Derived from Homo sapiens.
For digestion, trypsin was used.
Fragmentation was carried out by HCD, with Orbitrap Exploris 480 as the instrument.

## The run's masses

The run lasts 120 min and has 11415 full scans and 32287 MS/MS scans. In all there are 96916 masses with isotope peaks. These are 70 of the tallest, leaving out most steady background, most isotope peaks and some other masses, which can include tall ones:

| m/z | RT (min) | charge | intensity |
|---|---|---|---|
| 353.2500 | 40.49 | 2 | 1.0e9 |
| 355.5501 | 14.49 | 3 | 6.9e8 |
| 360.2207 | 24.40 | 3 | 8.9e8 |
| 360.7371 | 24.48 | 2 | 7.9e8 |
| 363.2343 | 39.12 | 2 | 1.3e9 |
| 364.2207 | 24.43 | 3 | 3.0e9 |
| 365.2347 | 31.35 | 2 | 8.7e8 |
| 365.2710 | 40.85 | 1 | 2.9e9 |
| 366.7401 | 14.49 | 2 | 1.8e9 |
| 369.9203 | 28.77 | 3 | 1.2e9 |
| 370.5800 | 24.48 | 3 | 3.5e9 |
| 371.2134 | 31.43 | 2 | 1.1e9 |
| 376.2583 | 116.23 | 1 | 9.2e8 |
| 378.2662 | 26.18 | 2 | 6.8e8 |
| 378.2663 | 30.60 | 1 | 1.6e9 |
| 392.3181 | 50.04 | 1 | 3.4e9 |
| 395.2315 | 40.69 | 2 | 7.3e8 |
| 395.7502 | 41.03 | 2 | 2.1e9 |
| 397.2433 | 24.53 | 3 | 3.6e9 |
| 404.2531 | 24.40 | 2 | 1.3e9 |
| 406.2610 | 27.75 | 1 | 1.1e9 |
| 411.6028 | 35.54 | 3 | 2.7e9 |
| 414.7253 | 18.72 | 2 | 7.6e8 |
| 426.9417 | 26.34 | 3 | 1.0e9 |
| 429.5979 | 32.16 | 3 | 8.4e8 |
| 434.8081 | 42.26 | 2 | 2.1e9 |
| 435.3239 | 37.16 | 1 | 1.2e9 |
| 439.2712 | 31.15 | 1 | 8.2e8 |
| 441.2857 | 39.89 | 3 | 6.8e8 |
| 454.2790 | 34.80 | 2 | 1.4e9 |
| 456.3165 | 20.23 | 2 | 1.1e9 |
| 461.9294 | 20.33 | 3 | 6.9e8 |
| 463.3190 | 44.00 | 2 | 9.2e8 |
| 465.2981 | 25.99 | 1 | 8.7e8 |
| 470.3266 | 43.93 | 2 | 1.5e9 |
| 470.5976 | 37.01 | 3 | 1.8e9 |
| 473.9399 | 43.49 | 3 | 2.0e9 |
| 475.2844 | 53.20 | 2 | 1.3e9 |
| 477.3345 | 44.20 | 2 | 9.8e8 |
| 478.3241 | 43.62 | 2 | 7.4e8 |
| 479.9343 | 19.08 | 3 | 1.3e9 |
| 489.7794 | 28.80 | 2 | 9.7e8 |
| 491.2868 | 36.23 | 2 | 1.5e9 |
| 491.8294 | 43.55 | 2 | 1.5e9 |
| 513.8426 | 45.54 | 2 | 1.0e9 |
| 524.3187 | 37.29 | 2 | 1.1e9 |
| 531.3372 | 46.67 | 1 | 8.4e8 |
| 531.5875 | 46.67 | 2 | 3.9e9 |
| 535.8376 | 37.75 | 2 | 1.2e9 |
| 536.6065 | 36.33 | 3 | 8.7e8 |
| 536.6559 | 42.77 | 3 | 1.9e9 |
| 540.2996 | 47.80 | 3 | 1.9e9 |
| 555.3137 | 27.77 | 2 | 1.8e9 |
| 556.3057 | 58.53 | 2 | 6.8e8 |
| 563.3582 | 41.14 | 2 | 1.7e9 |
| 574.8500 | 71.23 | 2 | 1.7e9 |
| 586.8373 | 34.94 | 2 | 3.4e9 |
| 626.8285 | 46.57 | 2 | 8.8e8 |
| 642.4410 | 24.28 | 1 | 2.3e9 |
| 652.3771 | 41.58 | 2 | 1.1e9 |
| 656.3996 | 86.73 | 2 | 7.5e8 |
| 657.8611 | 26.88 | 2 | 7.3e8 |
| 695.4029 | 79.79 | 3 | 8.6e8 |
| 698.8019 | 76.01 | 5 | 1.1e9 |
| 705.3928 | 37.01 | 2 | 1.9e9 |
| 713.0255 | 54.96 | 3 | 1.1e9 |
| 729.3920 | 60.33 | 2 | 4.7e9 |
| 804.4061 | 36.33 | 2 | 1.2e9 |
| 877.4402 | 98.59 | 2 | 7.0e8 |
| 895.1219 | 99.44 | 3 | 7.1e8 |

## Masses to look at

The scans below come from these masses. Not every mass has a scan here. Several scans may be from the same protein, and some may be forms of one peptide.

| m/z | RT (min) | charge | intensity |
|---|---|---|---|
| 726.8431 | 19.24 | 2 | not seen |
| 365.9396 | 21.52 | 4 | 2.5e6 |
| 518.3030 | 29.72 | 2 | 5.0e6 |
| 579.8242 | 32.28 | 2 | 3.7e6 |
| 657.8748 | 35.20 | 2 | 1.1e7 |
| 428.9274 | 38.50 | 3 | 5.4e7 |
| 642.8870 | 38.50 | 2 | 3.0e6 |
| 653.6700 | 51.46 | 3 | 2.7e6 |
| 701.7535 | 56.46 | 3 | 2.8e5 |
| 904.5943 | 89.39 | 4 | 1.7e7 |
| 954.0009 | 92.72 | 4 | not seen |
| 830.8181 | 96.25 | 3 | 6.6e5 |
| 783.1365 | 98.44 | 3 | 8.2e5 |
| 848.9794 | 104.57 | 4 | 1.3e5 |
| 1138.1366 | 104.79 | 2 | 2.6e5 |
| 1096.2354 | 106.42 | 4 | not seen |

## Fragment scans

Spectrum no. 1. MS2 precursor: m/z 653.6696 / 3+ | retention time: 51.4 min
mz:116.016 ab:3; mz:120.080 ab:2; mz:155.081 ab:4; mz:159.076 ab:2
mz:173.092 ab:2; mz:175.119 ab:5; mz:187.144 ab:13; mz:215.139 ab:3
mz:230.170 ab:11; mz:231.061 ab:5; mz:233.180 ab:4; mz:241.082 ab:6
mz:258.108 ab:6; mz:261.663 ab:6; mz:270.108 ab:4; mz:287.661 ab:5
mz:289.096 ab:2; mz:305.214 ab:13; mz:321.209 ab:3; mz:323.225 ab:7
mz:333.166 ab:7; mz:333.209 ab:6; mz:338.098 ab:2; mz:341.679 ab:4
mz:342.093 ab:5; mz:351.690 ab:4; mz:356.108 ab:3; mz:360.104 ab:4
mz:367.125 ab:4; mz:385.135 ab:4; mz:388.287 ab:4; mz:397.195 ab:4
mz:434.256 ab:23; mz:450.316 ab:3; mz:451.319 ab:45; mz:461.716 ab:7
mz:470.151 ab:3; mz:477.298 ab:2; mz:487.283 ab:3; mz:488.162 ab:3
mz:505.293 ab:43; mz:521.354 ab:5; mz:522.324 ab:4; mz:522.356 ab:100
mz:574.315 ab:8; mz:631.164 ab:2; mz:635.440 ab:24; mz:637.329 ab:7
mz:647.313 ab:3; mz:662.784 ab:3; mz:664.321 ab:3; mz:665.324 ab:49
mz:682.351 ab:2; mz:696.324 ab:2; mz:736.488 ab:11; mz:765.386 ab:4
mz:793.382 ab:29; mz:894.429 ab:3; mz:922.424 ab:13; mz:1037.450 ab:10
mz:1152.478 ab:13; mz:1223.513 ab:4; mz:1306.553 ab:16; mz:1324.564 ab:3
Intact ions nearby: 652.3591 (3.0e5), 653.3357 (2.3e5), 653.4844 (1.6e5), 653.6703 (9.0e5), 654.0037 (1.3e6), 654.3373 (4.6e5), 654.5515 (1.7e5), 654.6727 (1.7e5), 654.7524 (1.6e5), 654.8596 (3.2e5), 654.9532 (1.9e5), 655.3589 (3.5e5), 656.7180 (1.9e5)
ID: [+304.2071]-EAC[+57.0215]QEDDATIAK[+304.2071] (confidence 0.99)
Protein: Hyaluronan and proteoglycan link protein 3 (HAPLN3, Q96S86)
Identified fragments: 451.319 y1+; 522.356 y2+; 635.440 y3+; 736.488 y4+; 434.256 b1+; 505.293 b2+; 665.324 b3+; 793.382 b4+; 922.424 b5+; 1037.450 b6+; 1152.478 b7+; 1223.513 b8+; 1324.564 b9+; 487.283 b2-H2O+; 647.313 b3-H2O+; 1306.553 b9-H2O+; 477.298 a2+; 637.329 a3+; 765.386 a4+; 894.429 a5+; 155.081 int AT-H2O; 173.092 int AT; 187.144 int TI-CO; 215.139 int TI; 231.061 int DD; 258.108 int QE; 289.096 int C[+57.0215]Q; 342.093 int EDD-H2O; 360.104 int EDD; 488.162 int QEDD; 305.214 cleaved tag

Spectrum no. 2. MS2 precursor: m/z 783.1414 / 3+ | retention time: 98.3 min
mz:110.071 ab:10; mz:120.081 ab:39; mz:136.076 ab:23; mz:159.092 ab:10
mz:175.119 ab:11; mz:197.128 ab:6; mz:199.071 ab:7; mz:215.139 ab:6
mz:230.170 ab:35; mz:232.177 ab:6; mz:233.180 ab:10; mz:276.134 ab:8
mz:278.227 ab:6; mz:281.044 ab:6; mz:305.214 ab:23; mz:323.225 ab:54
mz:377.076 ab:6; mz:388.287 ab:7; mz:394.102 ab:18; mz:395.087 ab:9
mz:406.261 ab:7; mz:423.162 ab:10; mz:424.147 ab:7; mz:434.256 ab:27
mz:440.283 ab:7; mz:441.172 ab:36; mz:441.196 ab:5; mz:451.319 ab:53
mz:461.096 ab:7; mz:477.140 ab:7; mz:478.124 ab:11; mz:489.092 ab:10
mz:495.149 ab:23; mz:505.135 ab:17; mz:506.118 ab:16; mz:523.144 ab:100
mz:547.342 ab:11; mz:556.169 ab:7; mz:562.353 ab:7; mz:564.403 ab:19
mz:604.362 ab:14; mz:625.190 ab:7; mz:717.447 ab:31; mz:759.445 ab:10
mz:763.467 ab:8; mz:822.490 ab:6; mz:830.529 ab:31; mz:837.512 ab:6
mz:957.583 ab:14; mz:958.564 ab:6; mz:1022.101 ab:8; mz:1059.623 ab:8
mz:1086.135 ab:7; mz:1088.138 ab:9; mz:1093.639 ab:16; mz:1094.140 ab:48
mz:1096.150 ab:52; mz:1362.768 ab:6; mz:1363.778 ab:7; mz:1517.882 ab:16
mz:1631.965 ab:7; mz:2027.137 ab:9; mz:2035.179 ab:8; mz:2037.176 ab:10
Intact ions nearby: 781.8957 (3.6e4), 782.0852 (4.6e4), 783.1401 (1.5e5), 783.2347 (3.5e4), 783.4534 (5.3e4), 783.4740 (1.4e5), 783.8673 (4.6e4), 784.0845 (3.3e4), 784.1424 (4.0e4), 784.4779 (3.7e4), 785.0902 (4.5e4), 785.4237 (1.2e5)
ID: [+304.2071]-ELGIIPTIIRDEELK[+304.2071] (confidence 0.99)
Protein: Probable aminopeptidase NPEPL1 (NPEPL1, Q8NDH3)
Identified fragments: 451.319 y1+; 564.403 y2+; 822.490 y4+; 1517.882 y10+; 759.445 y10++; 957.583 y14++; 434.256 b1+; 547.342 b2+; 604.362 b3+; 717.447 b4+; 830.529 b5+; 763.467 b11++; 406.261 a1+; 305.214 cleaved tag

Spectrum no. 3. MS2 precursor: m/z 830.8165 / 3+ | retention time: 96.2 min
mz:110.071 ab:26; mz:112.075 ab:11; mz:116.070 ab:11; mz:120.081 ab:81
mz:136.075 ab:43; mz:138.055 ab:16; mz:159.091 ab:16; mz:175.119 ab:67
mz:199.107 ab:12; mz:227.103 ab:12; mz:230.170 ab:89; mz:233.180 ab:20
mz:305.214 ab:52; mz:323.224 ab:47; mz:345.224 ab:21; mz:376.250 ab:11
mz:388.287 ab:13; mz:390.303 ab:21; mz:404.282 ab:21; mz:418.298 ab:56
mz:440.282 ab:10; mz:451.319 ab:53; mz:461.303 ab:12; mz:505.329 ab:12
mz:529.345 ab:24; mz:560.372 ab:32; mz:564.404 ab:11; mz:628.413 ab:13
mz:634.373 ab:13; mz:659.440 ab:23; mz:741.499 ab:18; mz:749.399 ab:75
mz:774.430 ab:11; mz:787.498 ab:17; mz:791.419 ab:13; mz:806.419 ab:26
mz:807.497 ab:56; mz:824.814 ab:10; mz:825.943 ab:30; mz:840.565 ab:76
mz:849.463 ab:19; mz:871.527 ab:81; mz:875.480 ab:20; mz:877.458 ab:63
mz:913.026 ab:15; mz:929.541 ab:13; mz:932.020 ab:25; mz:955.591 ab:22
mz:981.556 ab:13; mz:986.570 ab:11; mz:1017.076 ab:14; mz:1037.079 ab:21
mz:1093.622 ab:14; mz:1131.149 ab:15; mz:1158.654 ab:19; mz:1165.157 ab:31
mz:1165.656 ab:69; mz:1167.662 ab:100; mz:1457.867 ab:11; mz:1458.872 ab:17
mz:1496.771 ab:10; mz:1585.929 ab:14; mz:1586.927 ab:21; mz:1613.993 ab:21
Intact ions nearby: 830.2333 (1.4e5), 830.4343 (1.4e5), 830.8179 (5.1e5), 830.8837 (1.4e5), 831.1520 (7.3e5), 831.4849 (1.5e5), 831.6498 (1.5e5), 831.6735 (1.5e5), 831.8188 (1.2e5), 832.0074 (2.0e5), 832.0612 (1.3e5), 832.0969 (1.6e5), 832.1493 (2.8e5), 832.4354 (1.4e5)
ID: [+304.2071]-LSEN[+0.9840]GAPEK[+304.2071]DVLVAIGLR (confidence 0.99)
Protein: Hyaluronan and proteoglycan link protein 3 (HAPLN3, Q96S86)
Identified fragments: 175.119 y1+; 345.224 y3+; 529.345 y5+; 628.413 y6+; 741.499 y7+; 840.565 y8+; 955.591 y9+; 1613.993 y12+; 807.497 y12++; 871.527 y14++; 1037.079 y17++; 418.298 b1+; 505.329 b2+; 634.373 b3+; 749.399 b4+; 806.419 b5+; 877.458 b6+; 825.943 b10++; 875.480 b11++; 932.020 b12++; 981.556 b13++; 1017.076 b14++; 1093.622 b16-NH3++; 390.303 a1+; 849.463 a6+; 824.814 precursor-H2O+++; 199.107 int PE-CO; 227.103 int PE; 774.430 int PEK[+304.2071]D; 305.214 cleaved tag

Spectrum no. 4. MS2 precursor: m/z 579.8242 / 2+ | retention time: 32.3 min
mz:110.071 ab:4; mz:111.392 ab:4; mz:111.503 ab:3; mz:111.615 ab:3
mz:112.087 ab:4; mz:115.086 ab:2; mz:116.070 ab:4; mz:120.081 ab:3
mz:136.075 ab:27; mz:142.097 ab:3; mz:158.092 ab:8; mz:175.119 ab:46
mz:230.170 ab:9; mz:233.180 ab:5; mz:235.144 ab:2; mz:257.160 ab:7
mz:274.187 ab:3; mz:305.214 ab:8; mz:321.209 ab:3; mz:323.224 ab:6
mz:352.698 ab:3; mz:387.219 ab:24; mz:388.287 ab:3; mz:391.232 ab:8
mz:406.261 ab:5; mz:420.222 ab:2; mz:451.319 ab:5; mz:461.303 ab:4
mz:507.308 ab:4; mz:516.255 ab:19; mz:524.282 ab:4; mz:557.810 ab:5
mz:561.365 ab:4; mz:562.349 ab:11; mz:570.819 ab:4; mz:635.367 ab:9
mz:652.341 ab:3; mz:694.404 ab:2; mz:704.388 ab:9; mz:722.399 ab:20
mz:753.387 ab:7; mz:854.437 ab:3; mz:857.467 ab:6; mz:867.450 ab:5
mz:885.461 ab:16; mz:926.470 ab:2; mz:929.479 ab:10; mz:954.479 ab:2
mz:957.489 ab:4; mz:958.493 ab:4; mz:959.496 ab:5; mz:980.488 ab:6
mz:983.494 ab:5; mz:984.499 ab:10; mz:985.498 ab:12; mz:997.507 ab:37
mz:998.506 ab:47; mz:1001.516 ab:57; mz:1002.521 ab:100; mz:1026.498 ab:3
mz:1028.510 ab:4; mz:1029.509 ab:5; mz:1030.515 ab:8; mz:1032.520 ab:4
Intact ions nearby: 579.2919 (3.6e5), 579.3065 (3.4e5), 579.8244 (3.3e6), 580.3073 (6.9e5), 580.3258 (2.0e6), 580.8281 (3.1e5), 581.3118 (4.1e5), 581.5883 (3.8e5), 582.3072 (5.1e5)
ID: [+304.2071]-TTQSYVR (confidence 0.99)
Protein: Neurotrophic factor BDNF precursor form (BDNF, P23560)
Identified fragments: 175.119 y1+; 274.187 y2+; 524.282 y4+; 652.341 y5+; 753.387 y6+; 406.261 b1+; 507.308 b2+; 635.367 b3+; 722.399 b4+; 885.461 b5+; 158.092 y1-NH3+; 257.160 y2-NH3+; 420.222 y3-NH3+; 704.388 b4-H2O+; 867.450 b5-H2O+; 694.404 a4+; 857.467 a5+; 570.819 precursor-H2O++; 112.087 immonium R-NH3; 136.075 immonium Y; 305.214 cleaved tag

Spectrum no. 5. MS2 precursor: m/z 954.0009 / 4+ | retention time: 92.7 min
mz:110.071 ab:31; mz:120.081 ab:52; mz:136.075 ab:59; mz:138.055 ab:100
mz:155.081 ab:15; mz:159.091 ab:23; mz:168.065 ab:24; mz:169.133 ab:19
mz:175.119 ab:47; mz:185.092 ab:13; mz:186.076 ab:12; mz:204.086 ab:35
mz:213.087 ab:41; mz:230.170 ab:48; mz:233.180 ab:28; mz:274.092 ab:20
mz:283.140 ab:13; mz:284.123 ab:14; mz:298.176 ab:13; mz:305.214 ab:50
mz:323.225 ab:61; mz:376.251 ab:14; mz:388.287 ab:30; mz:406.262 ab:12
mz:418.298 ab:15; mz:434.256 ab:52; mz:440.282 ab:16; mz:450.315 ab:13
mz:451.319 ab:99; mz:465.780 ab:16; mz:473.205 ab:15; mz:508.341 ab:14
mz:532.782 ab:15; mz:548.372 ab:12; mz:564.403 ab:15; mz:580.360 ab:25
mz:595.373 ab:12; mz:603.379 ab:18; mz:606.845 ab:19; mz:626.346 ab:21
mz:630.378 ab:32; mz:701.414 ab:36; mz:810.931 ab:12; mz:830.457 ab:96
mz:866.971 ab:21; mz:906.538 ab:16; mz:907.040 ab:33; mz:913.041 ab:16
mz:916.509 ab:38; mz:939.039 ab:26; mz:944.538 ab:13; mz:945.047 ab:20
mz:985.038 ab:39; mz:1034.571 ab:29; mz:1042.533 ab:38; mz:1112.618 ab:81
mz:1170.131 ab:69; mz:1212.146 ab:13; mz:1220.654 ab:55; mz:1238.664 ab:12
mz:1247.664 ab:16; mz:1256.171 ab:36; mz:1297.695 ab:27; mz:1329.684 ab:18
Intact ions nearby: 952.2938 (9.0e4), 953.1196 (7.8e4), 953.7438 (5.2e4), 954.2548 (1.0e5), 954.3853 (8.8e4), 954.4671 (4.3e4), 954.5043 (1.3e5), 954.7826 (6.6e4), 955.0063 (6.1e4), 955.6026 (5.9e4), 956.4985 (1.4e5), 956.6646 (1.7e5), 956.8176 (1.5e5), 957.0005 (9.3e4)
ID: [+304.2071]-EPVAEPDIM[+15.9949]ATN[+0.9840]GVVHVITNVLQPPANRPQER (confidence 0.98)
Protein: Transforming growth factor-beta-induced protein ig-h3 (TGFBI, Q15582)
Identified fragments: 175.119 y1+; 532.782 y9++; 866.971 y15++; 916.509 y16++; 985.038 y17++; 1034.571 y18++; 1112.618 y20++; 1170.131 y21++; 1220.654 y22++; 1256.171 y23++; 1329.684 y24++; 434.256 b1+; 630.378 b3+; 701.414 b4+; 830.457 b5+; 1042.533 b7+; 1212.146 y22-NH3++; 1247.664 y23-NH3++; 1297.695 y24-CH4SO++; 1238.664 b9-CH4SO+; 406.262 a1+; 283.140 int PAN; 473.205 int PDIM[+15.9949]; 110.071 immonium H; 305.214 cleaved tag

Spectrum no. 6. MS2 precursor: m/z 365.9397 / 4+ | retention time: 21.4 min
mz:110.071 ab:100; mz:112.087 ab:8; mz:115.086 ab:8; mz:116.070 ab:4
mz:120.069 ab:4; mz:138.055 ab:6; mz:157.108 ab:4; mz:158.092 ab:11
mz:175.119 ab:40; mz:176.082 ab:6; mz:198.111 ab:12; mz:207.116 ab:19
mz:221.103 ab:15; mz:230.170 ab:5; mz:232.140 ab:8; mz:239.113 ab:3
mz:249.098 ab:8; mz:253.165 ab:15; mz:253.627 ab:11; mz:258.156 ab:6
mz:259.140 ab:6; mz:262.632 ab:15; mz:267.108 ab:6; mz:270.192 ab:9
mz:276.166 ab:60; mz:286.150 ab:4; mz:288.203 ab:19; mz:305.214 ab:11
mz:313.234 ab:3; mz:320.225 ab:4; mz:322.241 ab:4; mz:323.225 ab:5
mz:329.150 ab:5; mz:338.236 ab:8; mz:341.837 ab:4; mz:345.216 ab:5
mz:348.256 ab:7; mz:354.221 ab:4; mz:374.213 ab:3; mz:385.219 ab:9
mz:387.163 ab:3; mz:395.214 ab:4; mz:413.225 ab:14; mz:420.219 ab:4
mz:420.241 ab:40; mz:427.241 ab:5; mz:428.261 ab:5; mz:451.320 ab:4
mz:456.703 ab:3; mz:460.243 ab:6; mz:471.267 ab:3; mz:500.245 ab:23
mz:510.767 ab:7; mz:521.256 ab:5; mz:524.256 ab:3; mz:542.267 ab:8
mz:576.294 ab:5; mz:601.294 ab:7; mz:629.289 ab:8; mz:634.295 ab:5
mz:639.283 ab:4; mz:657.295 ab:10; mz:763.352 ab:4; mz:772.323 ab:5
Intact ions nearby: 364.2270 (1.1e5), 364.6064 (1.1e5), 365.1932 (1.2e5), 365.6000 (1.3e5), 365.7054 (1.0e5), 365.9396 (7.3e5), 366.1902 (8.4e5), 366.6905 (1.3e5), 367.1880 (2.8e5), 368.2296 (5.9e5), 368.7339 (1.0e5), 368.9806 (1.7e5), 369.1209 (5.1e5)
ID: [+304.2071]-DLRN[+0.9840]DEHTR (confidence 0.99)
Protein: Transforming protein RhoA (RHOA, P61586)
Identified fragments: 175.119 y1+; 276.166 y2+; 413.225 y3+; 207.116 y3++; 542.267 y4+; 657.295 y5+; 329.150 y5++; 772.323 y6+; 521.256 y8++; 420.241 b1+; 345.216 b3++; 460.243 b5++; 157.108 y1-H2O+; 158.092 y1-NH3+; 258.156 y2-H2O+; 259.140 y2-NH3+; 395.214 y3-H2O+; 198.111 y3-H2O++; 524.256 y4-H2O+; 262.632 y4-H2O++; 639.283 y5-H2O+; 221.103 int HT-H2O; 239.113 int HT; 249.098 int EH-H2O; 267.108 int EH; 270.192 int LR; 385.219 int LRN[+0.9840]; 387.163 int RN[+0.9840]D; 500.245 int LRN[+0.9840]D; 110.071 immonium H; 112.087 immonium R-NH3; 305.214 cleaved tag

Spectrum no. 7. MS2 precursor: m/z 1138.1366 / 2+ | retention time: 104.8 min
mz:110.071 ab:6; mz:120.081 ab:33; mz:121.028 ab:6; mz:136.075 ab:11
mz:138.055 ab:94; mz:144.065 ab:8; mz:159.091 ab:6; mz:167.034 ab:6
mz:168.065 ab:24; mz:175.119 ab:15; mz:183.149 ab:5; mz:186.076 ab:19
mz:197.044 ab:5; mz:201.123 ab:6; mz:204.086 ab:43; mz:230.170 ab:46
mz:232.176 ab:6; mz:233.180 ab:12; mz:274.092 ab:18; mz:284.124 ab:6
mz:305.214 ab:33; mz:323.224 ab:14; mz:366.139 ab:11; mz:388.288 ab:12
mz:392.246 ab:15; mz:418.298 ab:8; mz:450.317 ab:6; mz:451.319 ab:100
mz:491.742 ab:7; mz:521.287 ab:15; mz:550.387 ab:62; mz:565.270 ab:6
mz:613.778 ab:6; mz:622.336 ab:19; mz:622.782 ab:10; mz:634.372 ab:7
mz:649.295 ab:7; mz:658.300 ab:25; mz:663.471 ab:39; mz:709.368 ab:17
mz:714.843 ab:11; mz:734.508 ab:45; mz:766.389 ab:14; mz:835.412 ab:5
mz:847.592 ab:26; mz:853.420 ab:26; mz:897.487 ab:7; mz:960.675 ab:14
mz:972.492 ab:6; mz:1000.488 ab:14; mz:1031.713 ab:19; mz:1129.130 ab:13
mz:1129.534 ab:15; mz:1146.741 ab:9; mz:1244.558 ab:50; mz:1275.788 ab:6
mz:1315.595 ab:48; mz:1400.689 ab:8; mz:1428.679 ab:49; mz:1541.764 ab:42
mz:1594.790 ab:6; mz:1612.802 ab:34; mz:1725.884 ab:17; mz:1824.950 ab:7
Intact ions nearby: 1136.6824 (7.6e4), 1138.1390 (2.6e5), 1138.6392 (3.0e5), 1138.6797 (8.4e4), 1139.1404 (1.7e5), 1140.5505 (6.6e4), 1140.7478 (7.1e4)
ID: [+304.2071]-SETSGSFEDALLAIVK[+304.2071] (confidence 0.99)
Protein: Annexin A4 (ANXA4, P09525)
Identified fragments: 451.319 y1+; 550.387 y2+; 663.471 y3+; 734.508 y4+; 847.592 y5+; 960.675 y6+; 1031.713 y7+; 1146.741 y8+; 1275.788 y9+; 392.246 b1+; 521.287 b2+; 622.336 b3+; 709.368 b4+; 766.389 b5+; 853.420 b6+; 1000.488 b7+; 1129.534 b8+; 1244.558 b9+; 1315.595 b10+; 1428.679 b11+; 1541.764 b12+; 1612.802 b13+; 1725.884 b14+; 1824.950 b15+; 835.412 b6-H2O+; 1594.790 b13-H2O+; 972.492 a7+; 1400.689 a11+; 1129.130 precursor-H2O++; 120.081 immonium F; 305.214 cleaved tag

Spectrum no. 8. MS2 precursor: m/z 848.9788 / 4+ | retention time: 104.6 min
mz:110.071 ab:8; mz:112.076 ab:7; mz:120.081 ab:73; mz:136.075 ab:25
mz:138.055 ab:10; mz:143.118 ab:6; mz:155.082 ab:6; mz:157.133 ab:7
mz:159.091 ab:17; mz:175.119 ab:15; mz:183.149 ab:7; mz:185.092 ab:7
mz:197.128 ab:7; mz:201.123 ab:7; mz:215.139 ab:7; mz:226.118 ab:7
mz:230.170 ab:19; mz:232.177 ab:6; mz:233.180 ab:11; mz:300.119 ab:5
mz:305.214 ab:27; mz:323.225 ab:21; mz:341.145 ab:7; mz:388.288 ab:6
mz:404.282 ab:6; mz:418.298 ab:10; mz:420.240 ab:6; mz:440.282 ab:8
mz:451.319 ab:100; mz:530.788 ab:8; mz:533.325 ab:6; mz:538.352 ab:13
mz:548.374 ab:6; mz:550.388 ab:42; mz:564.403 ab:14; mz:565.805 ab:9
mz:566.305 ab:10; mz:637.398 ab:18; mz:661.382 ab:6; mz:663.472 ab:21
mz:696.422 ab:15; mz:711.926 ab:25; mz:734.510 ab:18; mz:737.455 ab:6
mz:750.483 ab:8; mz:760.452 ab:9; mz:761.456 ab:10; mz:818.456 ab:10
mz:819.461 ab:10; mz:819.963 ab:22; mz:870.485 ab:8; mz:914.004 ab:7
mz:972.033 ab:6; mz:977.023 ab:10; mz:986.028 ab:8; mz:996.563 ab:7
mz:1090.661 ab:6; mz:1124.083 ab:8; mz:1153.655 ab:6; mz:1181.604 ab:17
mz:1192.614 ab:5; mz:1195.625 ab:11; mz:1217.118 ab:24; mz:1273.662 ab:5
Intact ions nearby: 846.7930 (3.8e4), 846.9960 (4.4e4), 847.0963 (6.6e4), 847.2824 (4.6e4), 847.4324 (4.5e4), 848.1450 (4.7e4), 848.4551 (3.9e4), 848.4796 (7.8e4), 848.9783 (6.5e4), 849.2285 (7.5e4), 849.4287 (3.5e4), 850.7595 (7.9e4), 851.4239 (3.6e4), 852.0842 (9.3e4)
Against scan 7, the neutral mass is about 1117.63 Da heavier. Recurring here: scan 7's y1+, y2+, y3+ and y4+.
ID: [+304.2071]-DIEQSIK[+304.2071]SETSGSFEDALLAIVK[+304.2071] (confidence 0.98)
Protein: Annexin A4 (ANXA4, P09525)
Identified fragments: 451.319 y1+; 550.388 y2+; 663.472 y3+; 734.510 y4+; 420.240 b1+; 533.325 b2+; 711.926 b7++; 819.963 b9++; 870.485 b10++; 914.004 b11++; 986.028 b13++; 1124.083 b15++; 1181.604 b16++; 1217.118 b17++; 1273.662 b18++; 977.023 b13-H2O++; 201.123 int SI; 120.081 immonium F; 305.214 cleaved tag

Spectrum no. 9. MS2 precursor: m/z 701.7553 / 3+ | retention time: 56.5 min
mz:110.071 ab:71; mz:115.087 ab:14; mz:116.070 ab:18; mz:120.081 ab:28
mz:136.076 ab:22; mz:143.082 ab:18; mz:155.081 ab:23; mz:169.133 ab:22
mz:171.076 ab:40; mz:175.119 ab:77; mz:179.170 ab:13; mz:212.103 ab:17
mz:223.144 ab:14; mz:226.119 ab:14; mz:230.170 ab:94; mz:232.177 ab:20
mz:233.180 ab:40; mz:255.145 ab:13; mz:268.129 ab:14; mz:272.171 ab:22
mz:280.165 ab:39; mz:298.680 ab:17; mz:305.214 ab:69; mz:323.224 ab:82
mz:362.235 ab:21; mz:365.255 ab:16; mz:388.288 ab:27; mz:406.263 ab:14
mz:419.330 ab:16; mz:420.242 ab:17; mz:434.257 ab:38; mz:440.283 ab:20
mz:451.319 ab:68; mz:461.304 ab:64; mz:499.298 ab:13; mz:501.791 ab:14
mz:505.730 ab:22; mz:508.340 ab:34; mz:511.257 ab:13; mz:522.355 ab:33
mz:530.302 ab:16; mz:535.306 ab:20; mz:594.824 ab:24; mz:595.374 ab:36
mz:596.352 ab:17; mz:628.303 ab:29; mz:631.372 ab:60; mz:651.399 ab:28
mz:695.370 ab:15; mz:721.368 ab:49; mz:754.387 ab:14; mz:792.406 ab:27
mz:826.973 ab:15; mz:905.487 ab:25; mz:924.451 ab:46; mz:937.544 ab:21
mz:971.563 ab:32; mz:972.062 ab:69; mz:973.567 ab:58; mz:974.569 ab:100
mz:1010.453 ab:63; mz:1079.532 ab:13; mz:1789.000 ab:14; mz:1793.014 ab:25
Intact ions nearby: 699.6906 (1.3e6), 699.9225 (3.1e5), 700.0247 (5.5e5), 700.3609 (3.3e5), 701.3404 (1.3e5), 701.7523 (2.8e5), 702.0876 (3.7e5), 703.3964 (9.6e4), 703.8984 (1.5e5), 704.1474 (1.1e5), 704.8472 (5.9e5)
ID: [+304.2071]-ETADAITK[+304.2071]E[+14.0157]AK[+304.2071] (confidence 0.25) / none of these (confidence 0.75)
Protein: Receptor expression-enhancing protein 5 (REEP5, Q00765), if the peptide is right
Identified fragments: 451.319 y1+; 522.355 y2+; 434.257 b1+; 535.306 b2+; 721.368 b4+; 792.406 b5+; 905.487 b6+; 826.973 b10++; 406.263 a1+; 305.214 cleaved tag

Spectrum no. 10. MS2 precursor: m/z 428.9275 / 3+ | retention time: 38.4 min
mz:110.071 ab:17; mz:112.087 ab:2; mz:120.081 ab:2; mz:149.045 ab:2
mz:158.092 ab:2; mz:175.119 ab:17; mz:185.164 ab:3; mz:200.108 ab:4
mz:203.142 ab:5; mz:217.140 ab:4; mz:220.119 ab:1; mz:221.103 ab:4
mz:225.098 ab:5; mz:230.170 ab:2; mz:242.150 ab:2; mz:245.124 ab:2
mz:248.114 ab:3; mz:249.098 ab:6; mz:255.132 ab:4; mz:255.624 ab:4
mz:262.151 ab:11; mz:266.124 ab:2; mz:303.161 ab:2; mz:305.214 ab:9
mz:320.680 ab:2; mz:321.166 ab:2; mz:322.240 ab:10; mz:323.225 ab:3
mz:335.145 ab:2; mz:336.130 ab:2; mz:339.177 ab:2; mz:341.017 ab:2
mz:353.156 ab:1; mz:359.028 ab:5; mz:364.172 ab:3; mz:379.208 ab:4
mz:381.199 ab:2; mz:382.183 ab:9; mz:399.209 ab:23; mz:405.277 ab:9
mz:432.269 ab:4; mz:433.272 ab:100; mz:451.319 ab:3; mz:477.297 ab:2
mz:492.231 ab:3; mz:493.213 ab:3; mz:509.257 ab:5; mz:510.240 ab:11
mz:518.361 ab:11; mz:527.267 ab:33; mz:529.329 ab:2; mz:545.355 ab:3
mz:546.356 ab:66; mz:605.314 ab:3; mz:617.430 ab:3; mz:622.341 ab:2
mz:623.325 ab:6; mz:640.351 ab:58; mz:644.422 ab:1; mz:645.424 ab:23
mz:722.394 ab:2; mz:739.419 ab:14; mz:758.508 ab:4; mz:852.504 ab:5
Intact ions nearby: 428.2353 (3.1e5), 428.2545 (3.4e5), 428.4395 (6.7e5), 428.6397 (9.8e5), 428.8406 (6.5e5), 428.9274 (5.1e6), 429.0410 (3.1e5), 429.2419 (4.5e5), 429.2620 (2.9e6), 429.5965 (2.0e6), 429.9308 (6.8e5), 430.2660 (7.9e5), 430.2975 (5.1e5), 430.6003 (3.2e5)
ID: [+304.2071]-QLVLQHSR (confidence 0.99)
Protein: Transforming growth factor-beta-induced protein ig-h3 (TGFBI, Q15582)
Identified fragments: 175.119 y1+; 262.151 y2+; 399.209 y3+; 200.108 y3++; 527.267 y4+; 640.351 y5+; 320.680 y5++; 739.419 y6+; 852.504 y7+; 433.272 b1+; 546.356 b2+; 645.424 b3+; 758.508 b4+; 158.092 y1-NH3+; 245.124 y2-NH3+; 381.199 y3-H2O+; 382.183 y3-NH3+; 509.257 y4-H2O+; 510.240 y4-NH3+; 255.132 y4-H2O++; 255.624 y4-NH3++; 622.341 y5-H2O+; 623.325 y5-NH3+; 722.394 y6-NH3+; 529.329 b2-NH3+; 405.277 a1+; 518.361 a2+; 617.430 a3+; 225.098 int HS; 242.150 int LQ; 266.124 int QH; 335.145 int QHS-H2O; 353.156 int QHS; 379.208 int LQH; 110.071 immonium H; 112.087 immonium R-NH3; 305.214 cleaved tag

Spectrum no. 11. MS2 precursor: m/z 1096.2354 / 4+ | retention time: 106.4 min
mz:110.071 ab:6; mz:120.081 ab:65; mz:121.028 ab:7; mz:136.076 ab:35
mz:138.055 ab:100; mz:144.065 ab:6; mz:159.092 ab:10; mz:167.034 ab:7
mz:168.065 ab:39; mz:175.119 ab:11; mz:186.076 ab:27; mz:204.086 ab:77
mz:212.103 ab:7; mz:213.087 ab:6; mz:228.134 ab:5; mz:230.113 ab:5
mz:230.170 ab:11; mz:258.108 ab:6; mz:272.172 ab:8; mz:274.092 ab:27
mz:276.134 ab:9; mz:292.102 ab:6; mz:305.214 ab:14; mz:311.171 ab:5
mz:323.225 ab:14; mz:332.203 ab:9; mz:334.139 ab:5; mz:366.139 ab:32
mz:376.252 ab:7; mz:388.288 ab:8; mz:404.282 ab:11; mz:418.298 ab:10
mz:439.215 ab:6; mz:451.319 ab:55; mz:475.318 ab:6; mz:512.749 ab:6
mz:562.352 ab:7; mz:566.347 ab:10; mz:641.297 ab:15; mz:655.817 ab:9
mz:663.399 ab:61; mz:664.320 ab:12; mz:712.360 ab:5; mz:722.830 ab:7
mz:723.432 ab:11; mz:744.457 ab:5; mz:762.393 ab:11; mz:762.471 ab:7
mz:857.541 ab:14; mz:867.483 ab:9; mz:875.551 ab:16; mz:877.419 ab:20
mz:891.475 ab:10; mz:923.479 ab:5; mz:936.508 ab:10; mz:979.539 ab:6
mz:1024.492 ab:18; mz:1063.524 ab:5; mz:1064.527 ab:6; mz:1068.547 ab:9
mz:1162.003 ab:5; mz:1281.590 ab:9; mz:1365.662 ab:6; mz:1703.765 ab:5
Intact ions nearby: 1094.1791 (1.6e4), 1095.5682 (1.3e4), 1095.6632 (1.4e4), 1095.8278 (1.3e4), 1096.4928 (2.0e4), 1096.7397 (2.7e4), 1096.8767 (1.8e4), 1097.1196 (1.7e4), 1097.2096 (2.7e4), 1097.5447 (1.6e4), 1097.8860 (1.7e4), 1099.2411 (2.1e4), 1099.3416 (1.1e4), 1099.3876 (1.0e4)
ID: [+304.2071]-DNEVDFQEYC[+57.0215]VFLSC[+57.0215]IAM[+15.9949]M[+15.9949]C[+57.0215]NEFFEGFPDK[+304.2071] (confidence 0.90)
Protein: Protein S100-A4 (S100A4, P26447)
Identified fragments: 451.319 y1+; 566.347 y2+; 663.399 y3+; 332.203 y3++; 867.483 y5+; 762.393 b4+; 877.419 b5+; 1024.492 b6+; 1281.590 b8+; 1703.765 b11+; 334.139 int FEG; 120.081 immonium F; 136.076 immonium Y; 305.214 cleaved tag

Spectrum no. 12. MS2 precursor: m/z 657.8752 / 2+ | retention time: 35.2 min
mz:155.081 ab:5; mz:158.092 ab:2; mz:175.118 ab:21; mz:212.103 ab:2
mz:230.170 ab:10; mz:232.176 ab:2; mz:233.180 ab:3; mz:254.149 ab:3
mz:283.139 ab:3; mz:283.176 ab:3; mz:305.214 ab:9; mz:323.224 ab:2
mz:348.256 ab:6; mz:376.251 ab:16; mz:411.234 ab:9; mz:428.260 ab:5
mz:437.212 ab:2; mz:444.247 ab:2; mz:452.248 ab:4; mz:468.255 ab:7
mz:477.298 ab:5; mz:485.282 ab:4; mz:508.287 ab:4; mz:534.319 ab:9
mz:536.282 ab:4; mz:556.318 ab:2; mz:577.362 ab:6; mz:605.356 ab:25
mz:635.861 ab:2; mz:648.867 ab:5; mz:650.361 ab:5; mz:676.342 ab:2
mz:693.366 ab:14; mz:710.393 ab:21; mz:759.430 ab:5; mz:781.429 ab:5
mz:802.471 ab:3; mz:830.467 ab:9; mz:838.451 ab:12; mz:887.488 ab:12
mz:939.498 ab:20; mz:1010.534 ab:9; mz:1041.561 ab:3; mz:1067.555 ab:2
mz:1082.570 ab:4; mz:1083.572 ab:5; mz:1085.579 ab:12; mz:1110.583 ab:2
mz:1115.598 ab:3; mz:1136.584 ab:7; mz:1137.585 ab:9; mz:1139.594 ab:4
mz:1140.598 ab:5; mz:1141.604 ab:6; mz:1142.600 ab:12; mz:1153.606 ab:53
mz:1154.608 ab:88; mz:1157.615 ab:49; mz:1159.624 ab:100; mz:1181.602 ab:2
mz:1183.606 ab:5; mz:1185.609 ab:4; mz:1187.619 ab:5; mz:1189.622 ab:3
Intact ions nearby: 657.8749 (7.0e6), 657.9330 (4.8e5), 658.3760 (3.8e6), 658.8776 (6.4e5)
ID: [+304.2071]-ATGAPGAGPGVR (confidence 0.99)
Protein: Sterol 26-hydroxylase, mitochondrial (CYP27A1, Q02318)
Identified fragments: 175.118 y1+; 428.260 y4+; 485.282 y5+; 556.318 y6+; 710.393 y8+; 781.429 y9+; 838.451 y10+; 939.498 y11+; 376.251 b1+; 477.298 b2+; 534.319 b3+; 605.356 b4+; 759.430 b6+; 830.467 b7+; 887.488 b8+; 1041.561 b10+; 158.092 y1-NH3+; 411.234 y4-NH3+; 468.255 y5-NH3+; 693.366 y8-NH3+; 348.256 a1+; 577.362 a4+; 802.471 a7+; 648.867 precursor-H2O++; 212.103 int GPG; 254.149 int PGV; 283.139 int GAPG; 437.212 int PGAGPG; 305.214 cleaved tag

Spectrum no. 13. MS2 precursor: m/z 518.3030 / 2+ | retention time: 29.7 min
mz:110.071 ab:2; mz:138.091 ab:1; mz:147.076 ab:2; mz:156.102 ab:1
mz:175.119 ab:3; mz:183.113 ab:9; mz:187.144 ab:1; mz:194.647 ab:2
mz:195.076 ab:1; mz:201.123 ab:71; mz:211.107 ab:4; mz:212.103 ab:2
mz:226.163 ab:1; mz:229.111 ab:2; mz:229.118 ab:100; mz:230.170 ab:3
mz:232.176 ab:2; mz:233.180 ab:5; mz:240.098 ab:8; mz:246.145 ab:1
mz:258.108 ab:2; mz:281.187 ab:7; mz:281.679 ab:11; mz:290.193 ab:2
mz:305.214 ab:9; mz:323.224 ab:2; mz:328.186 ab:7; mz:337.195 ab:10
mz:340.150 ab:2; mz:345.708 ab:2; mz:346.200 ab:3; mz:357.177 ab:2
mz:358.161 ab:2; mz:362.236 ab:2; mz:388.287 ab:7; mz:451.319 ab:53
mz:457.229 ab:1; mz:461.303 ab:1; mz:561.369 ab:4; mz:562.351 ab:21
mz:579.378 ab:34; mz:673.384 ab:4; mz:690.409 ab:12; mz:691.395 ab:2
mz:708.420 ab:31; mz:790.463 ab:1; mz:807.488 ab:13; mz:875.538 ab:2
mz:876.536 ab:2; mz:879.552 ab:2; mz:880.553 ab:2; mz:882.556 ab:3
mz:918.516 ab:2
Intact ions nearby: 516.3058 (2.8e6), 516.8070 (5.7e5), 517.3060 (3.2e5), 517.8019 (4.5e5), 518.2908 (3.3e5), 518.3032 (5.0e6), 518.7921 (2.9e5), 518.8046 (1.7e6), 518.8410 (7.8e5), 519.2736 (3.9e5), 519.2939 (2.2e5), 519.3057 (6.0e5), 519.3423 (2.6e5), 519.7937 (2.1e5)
ID: VEVEAGK[+304.2071] (confidence 0.85) / none of these (confidence 0.15)
Protein: Metal transporter CNNM2 (CNNM2, Q9H8M5) (or a close relative)
Identified fragments: 451.319 y1+; 579.378 y3+; 708.420 y4+; 807.488 y5+; 229.118 b2+; 328.186 b3+; 457.229 b4+; 561.369 y3-H2O+; 562.351 y3-NH3+; 690.409 y4-H2O+; 691.395 y4-NH3+; 345.708 y4-H2O++; 346.200 y4-NH3++; 790.463 y5-NH3+; 918.516 y6-H2O+; 211.107 b2-H2O+; 201.123 a2+; 240.098 int EAG-H2O; 258.108 int EAG; 340.150 int EVE-H2O; 357.177 int VEAG; 358.161 int EVE; 305.214 cleaved tag

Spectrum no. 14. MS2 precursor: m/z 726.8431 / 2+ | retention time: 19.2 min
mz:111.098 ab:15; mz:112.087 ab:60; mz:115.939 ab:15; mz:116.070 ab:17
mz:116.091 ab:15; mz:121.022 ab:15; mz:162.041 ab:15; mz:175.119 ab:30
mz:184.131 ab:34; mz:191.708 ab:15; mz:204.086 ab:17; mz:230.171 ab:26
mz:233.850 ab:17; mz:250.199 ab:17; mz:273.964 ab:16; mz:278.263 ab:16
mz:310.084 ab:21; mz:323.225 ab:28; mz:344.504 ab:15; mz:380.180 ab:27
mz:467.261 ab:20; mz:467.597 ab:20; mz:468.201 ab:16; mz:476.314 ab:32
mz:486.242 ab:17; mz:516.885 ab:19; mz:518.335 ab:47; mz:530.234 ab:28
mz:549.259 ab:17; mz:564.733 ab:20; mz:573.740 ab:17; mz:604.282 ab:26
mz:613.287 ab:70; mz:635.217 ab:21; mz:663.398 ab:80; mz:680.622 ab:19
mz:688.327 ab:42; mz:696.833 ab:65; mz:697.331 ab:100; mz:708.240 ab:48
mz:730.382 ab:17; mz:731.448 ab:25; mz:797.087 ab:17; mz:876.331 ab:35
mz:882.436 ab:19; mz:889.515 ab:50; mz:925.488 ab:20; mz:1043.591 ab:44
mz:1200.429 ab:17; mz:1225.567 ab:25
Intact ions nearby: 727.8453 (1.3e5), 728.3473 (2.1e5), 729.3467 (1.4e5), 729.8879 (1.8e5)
ID: unidentified

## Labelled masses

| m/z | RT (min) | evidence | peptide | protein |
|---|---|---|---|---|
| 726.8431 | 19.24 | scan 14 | unknown | - |
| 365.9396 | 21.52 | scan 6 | [+304.2071]-DLRN[+0.9840]DEHTR | RHOA |
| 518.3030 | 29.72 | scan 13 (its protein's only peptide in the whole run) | VEVEAGK[+304.2071] | CNNM2 (or a close relative) (rests on one peptide) |
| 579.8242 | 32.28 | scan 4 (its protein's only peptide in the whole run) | [+304.2071]-TTQSYVR | BDNF (rests on one peptide) |
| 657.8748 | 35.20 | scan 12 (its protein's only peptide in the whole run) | [+304.2071]-ATGAPGAGPGVR | CYP27A1 (rests on one peptide) |
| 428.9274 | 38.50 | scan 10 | [+304.2071]-QLVLQHSR | TGFBI |
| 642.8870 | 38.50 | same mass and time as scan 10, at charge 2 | [+304.2071]-QLVLQHSR | TGFBI |
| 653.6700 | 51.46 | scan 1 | [+304.2071]-EAC[+57.0215]QEDDATIAK[+304.2071] | HAPLN3 |
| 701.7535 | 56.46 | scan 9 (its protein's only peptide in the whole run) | [+304.2071]-ETADAITK[+304.2071]E[+14.0157]AK[+304.2071] (only a guess) | REEP5, if the peptide is right (rests on one peptide) |
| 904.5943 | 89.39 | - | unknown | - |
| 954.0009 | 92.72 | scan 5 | [+304.2071]-EPVAEPDIM[+15.9949]ATN[+0.9840]GVVHVITNVLQPPANRPQER | TGFBI |
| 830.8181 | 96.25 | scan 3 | [+304.2071]-LSEN[+0.9840]GAPEK[+304.2071]DVLVAIGLR | HAPLN3 |
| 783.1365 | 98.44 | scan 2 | [+304.2071]-ELGIIPTIIRDEELK[+304.2071] | NPEPL1 |
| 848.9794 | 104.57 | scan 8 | [+304.2071]-DIEQSIK[+304.2071]SETSGSFEDALLAIVK[+304.2071] | ANXA4 |
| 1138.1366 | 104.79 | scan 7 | [+304.2071]-SETSGSFEDALLAIVK[+304.2071] | ANXA4 |
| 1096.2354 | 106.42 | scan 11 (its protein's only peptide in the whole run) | [+304.2071]-DNEVDFQEYC[+57.0215]VFLSC[+57.0215]IAM[+15.9949]M[+15.9949]C[+57.0215]NEFFEGFPDK[+304.2071] | S100A4 (rests on one peptide) |

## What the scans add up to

- Scans 1 and 3: 2 peptides of Hyaluronan and proteoglycan link protein 3 (HAPLN3, Q96S86). These scans cover residues 91-108 and 284-295 of its 360 residues.
- Scans 5 and 10: 2 peptides of Transforming growth factor-beta-induced protein ig-h3 (TGFBI, Q15582). These scans cover residues 31-38 and 611-642 of its 683 residues.
- Scans 7 and 8: 2 peptides of Annexin A4 (ANXA4, P09525). These scans cover residues 219-241 of its 319 residues.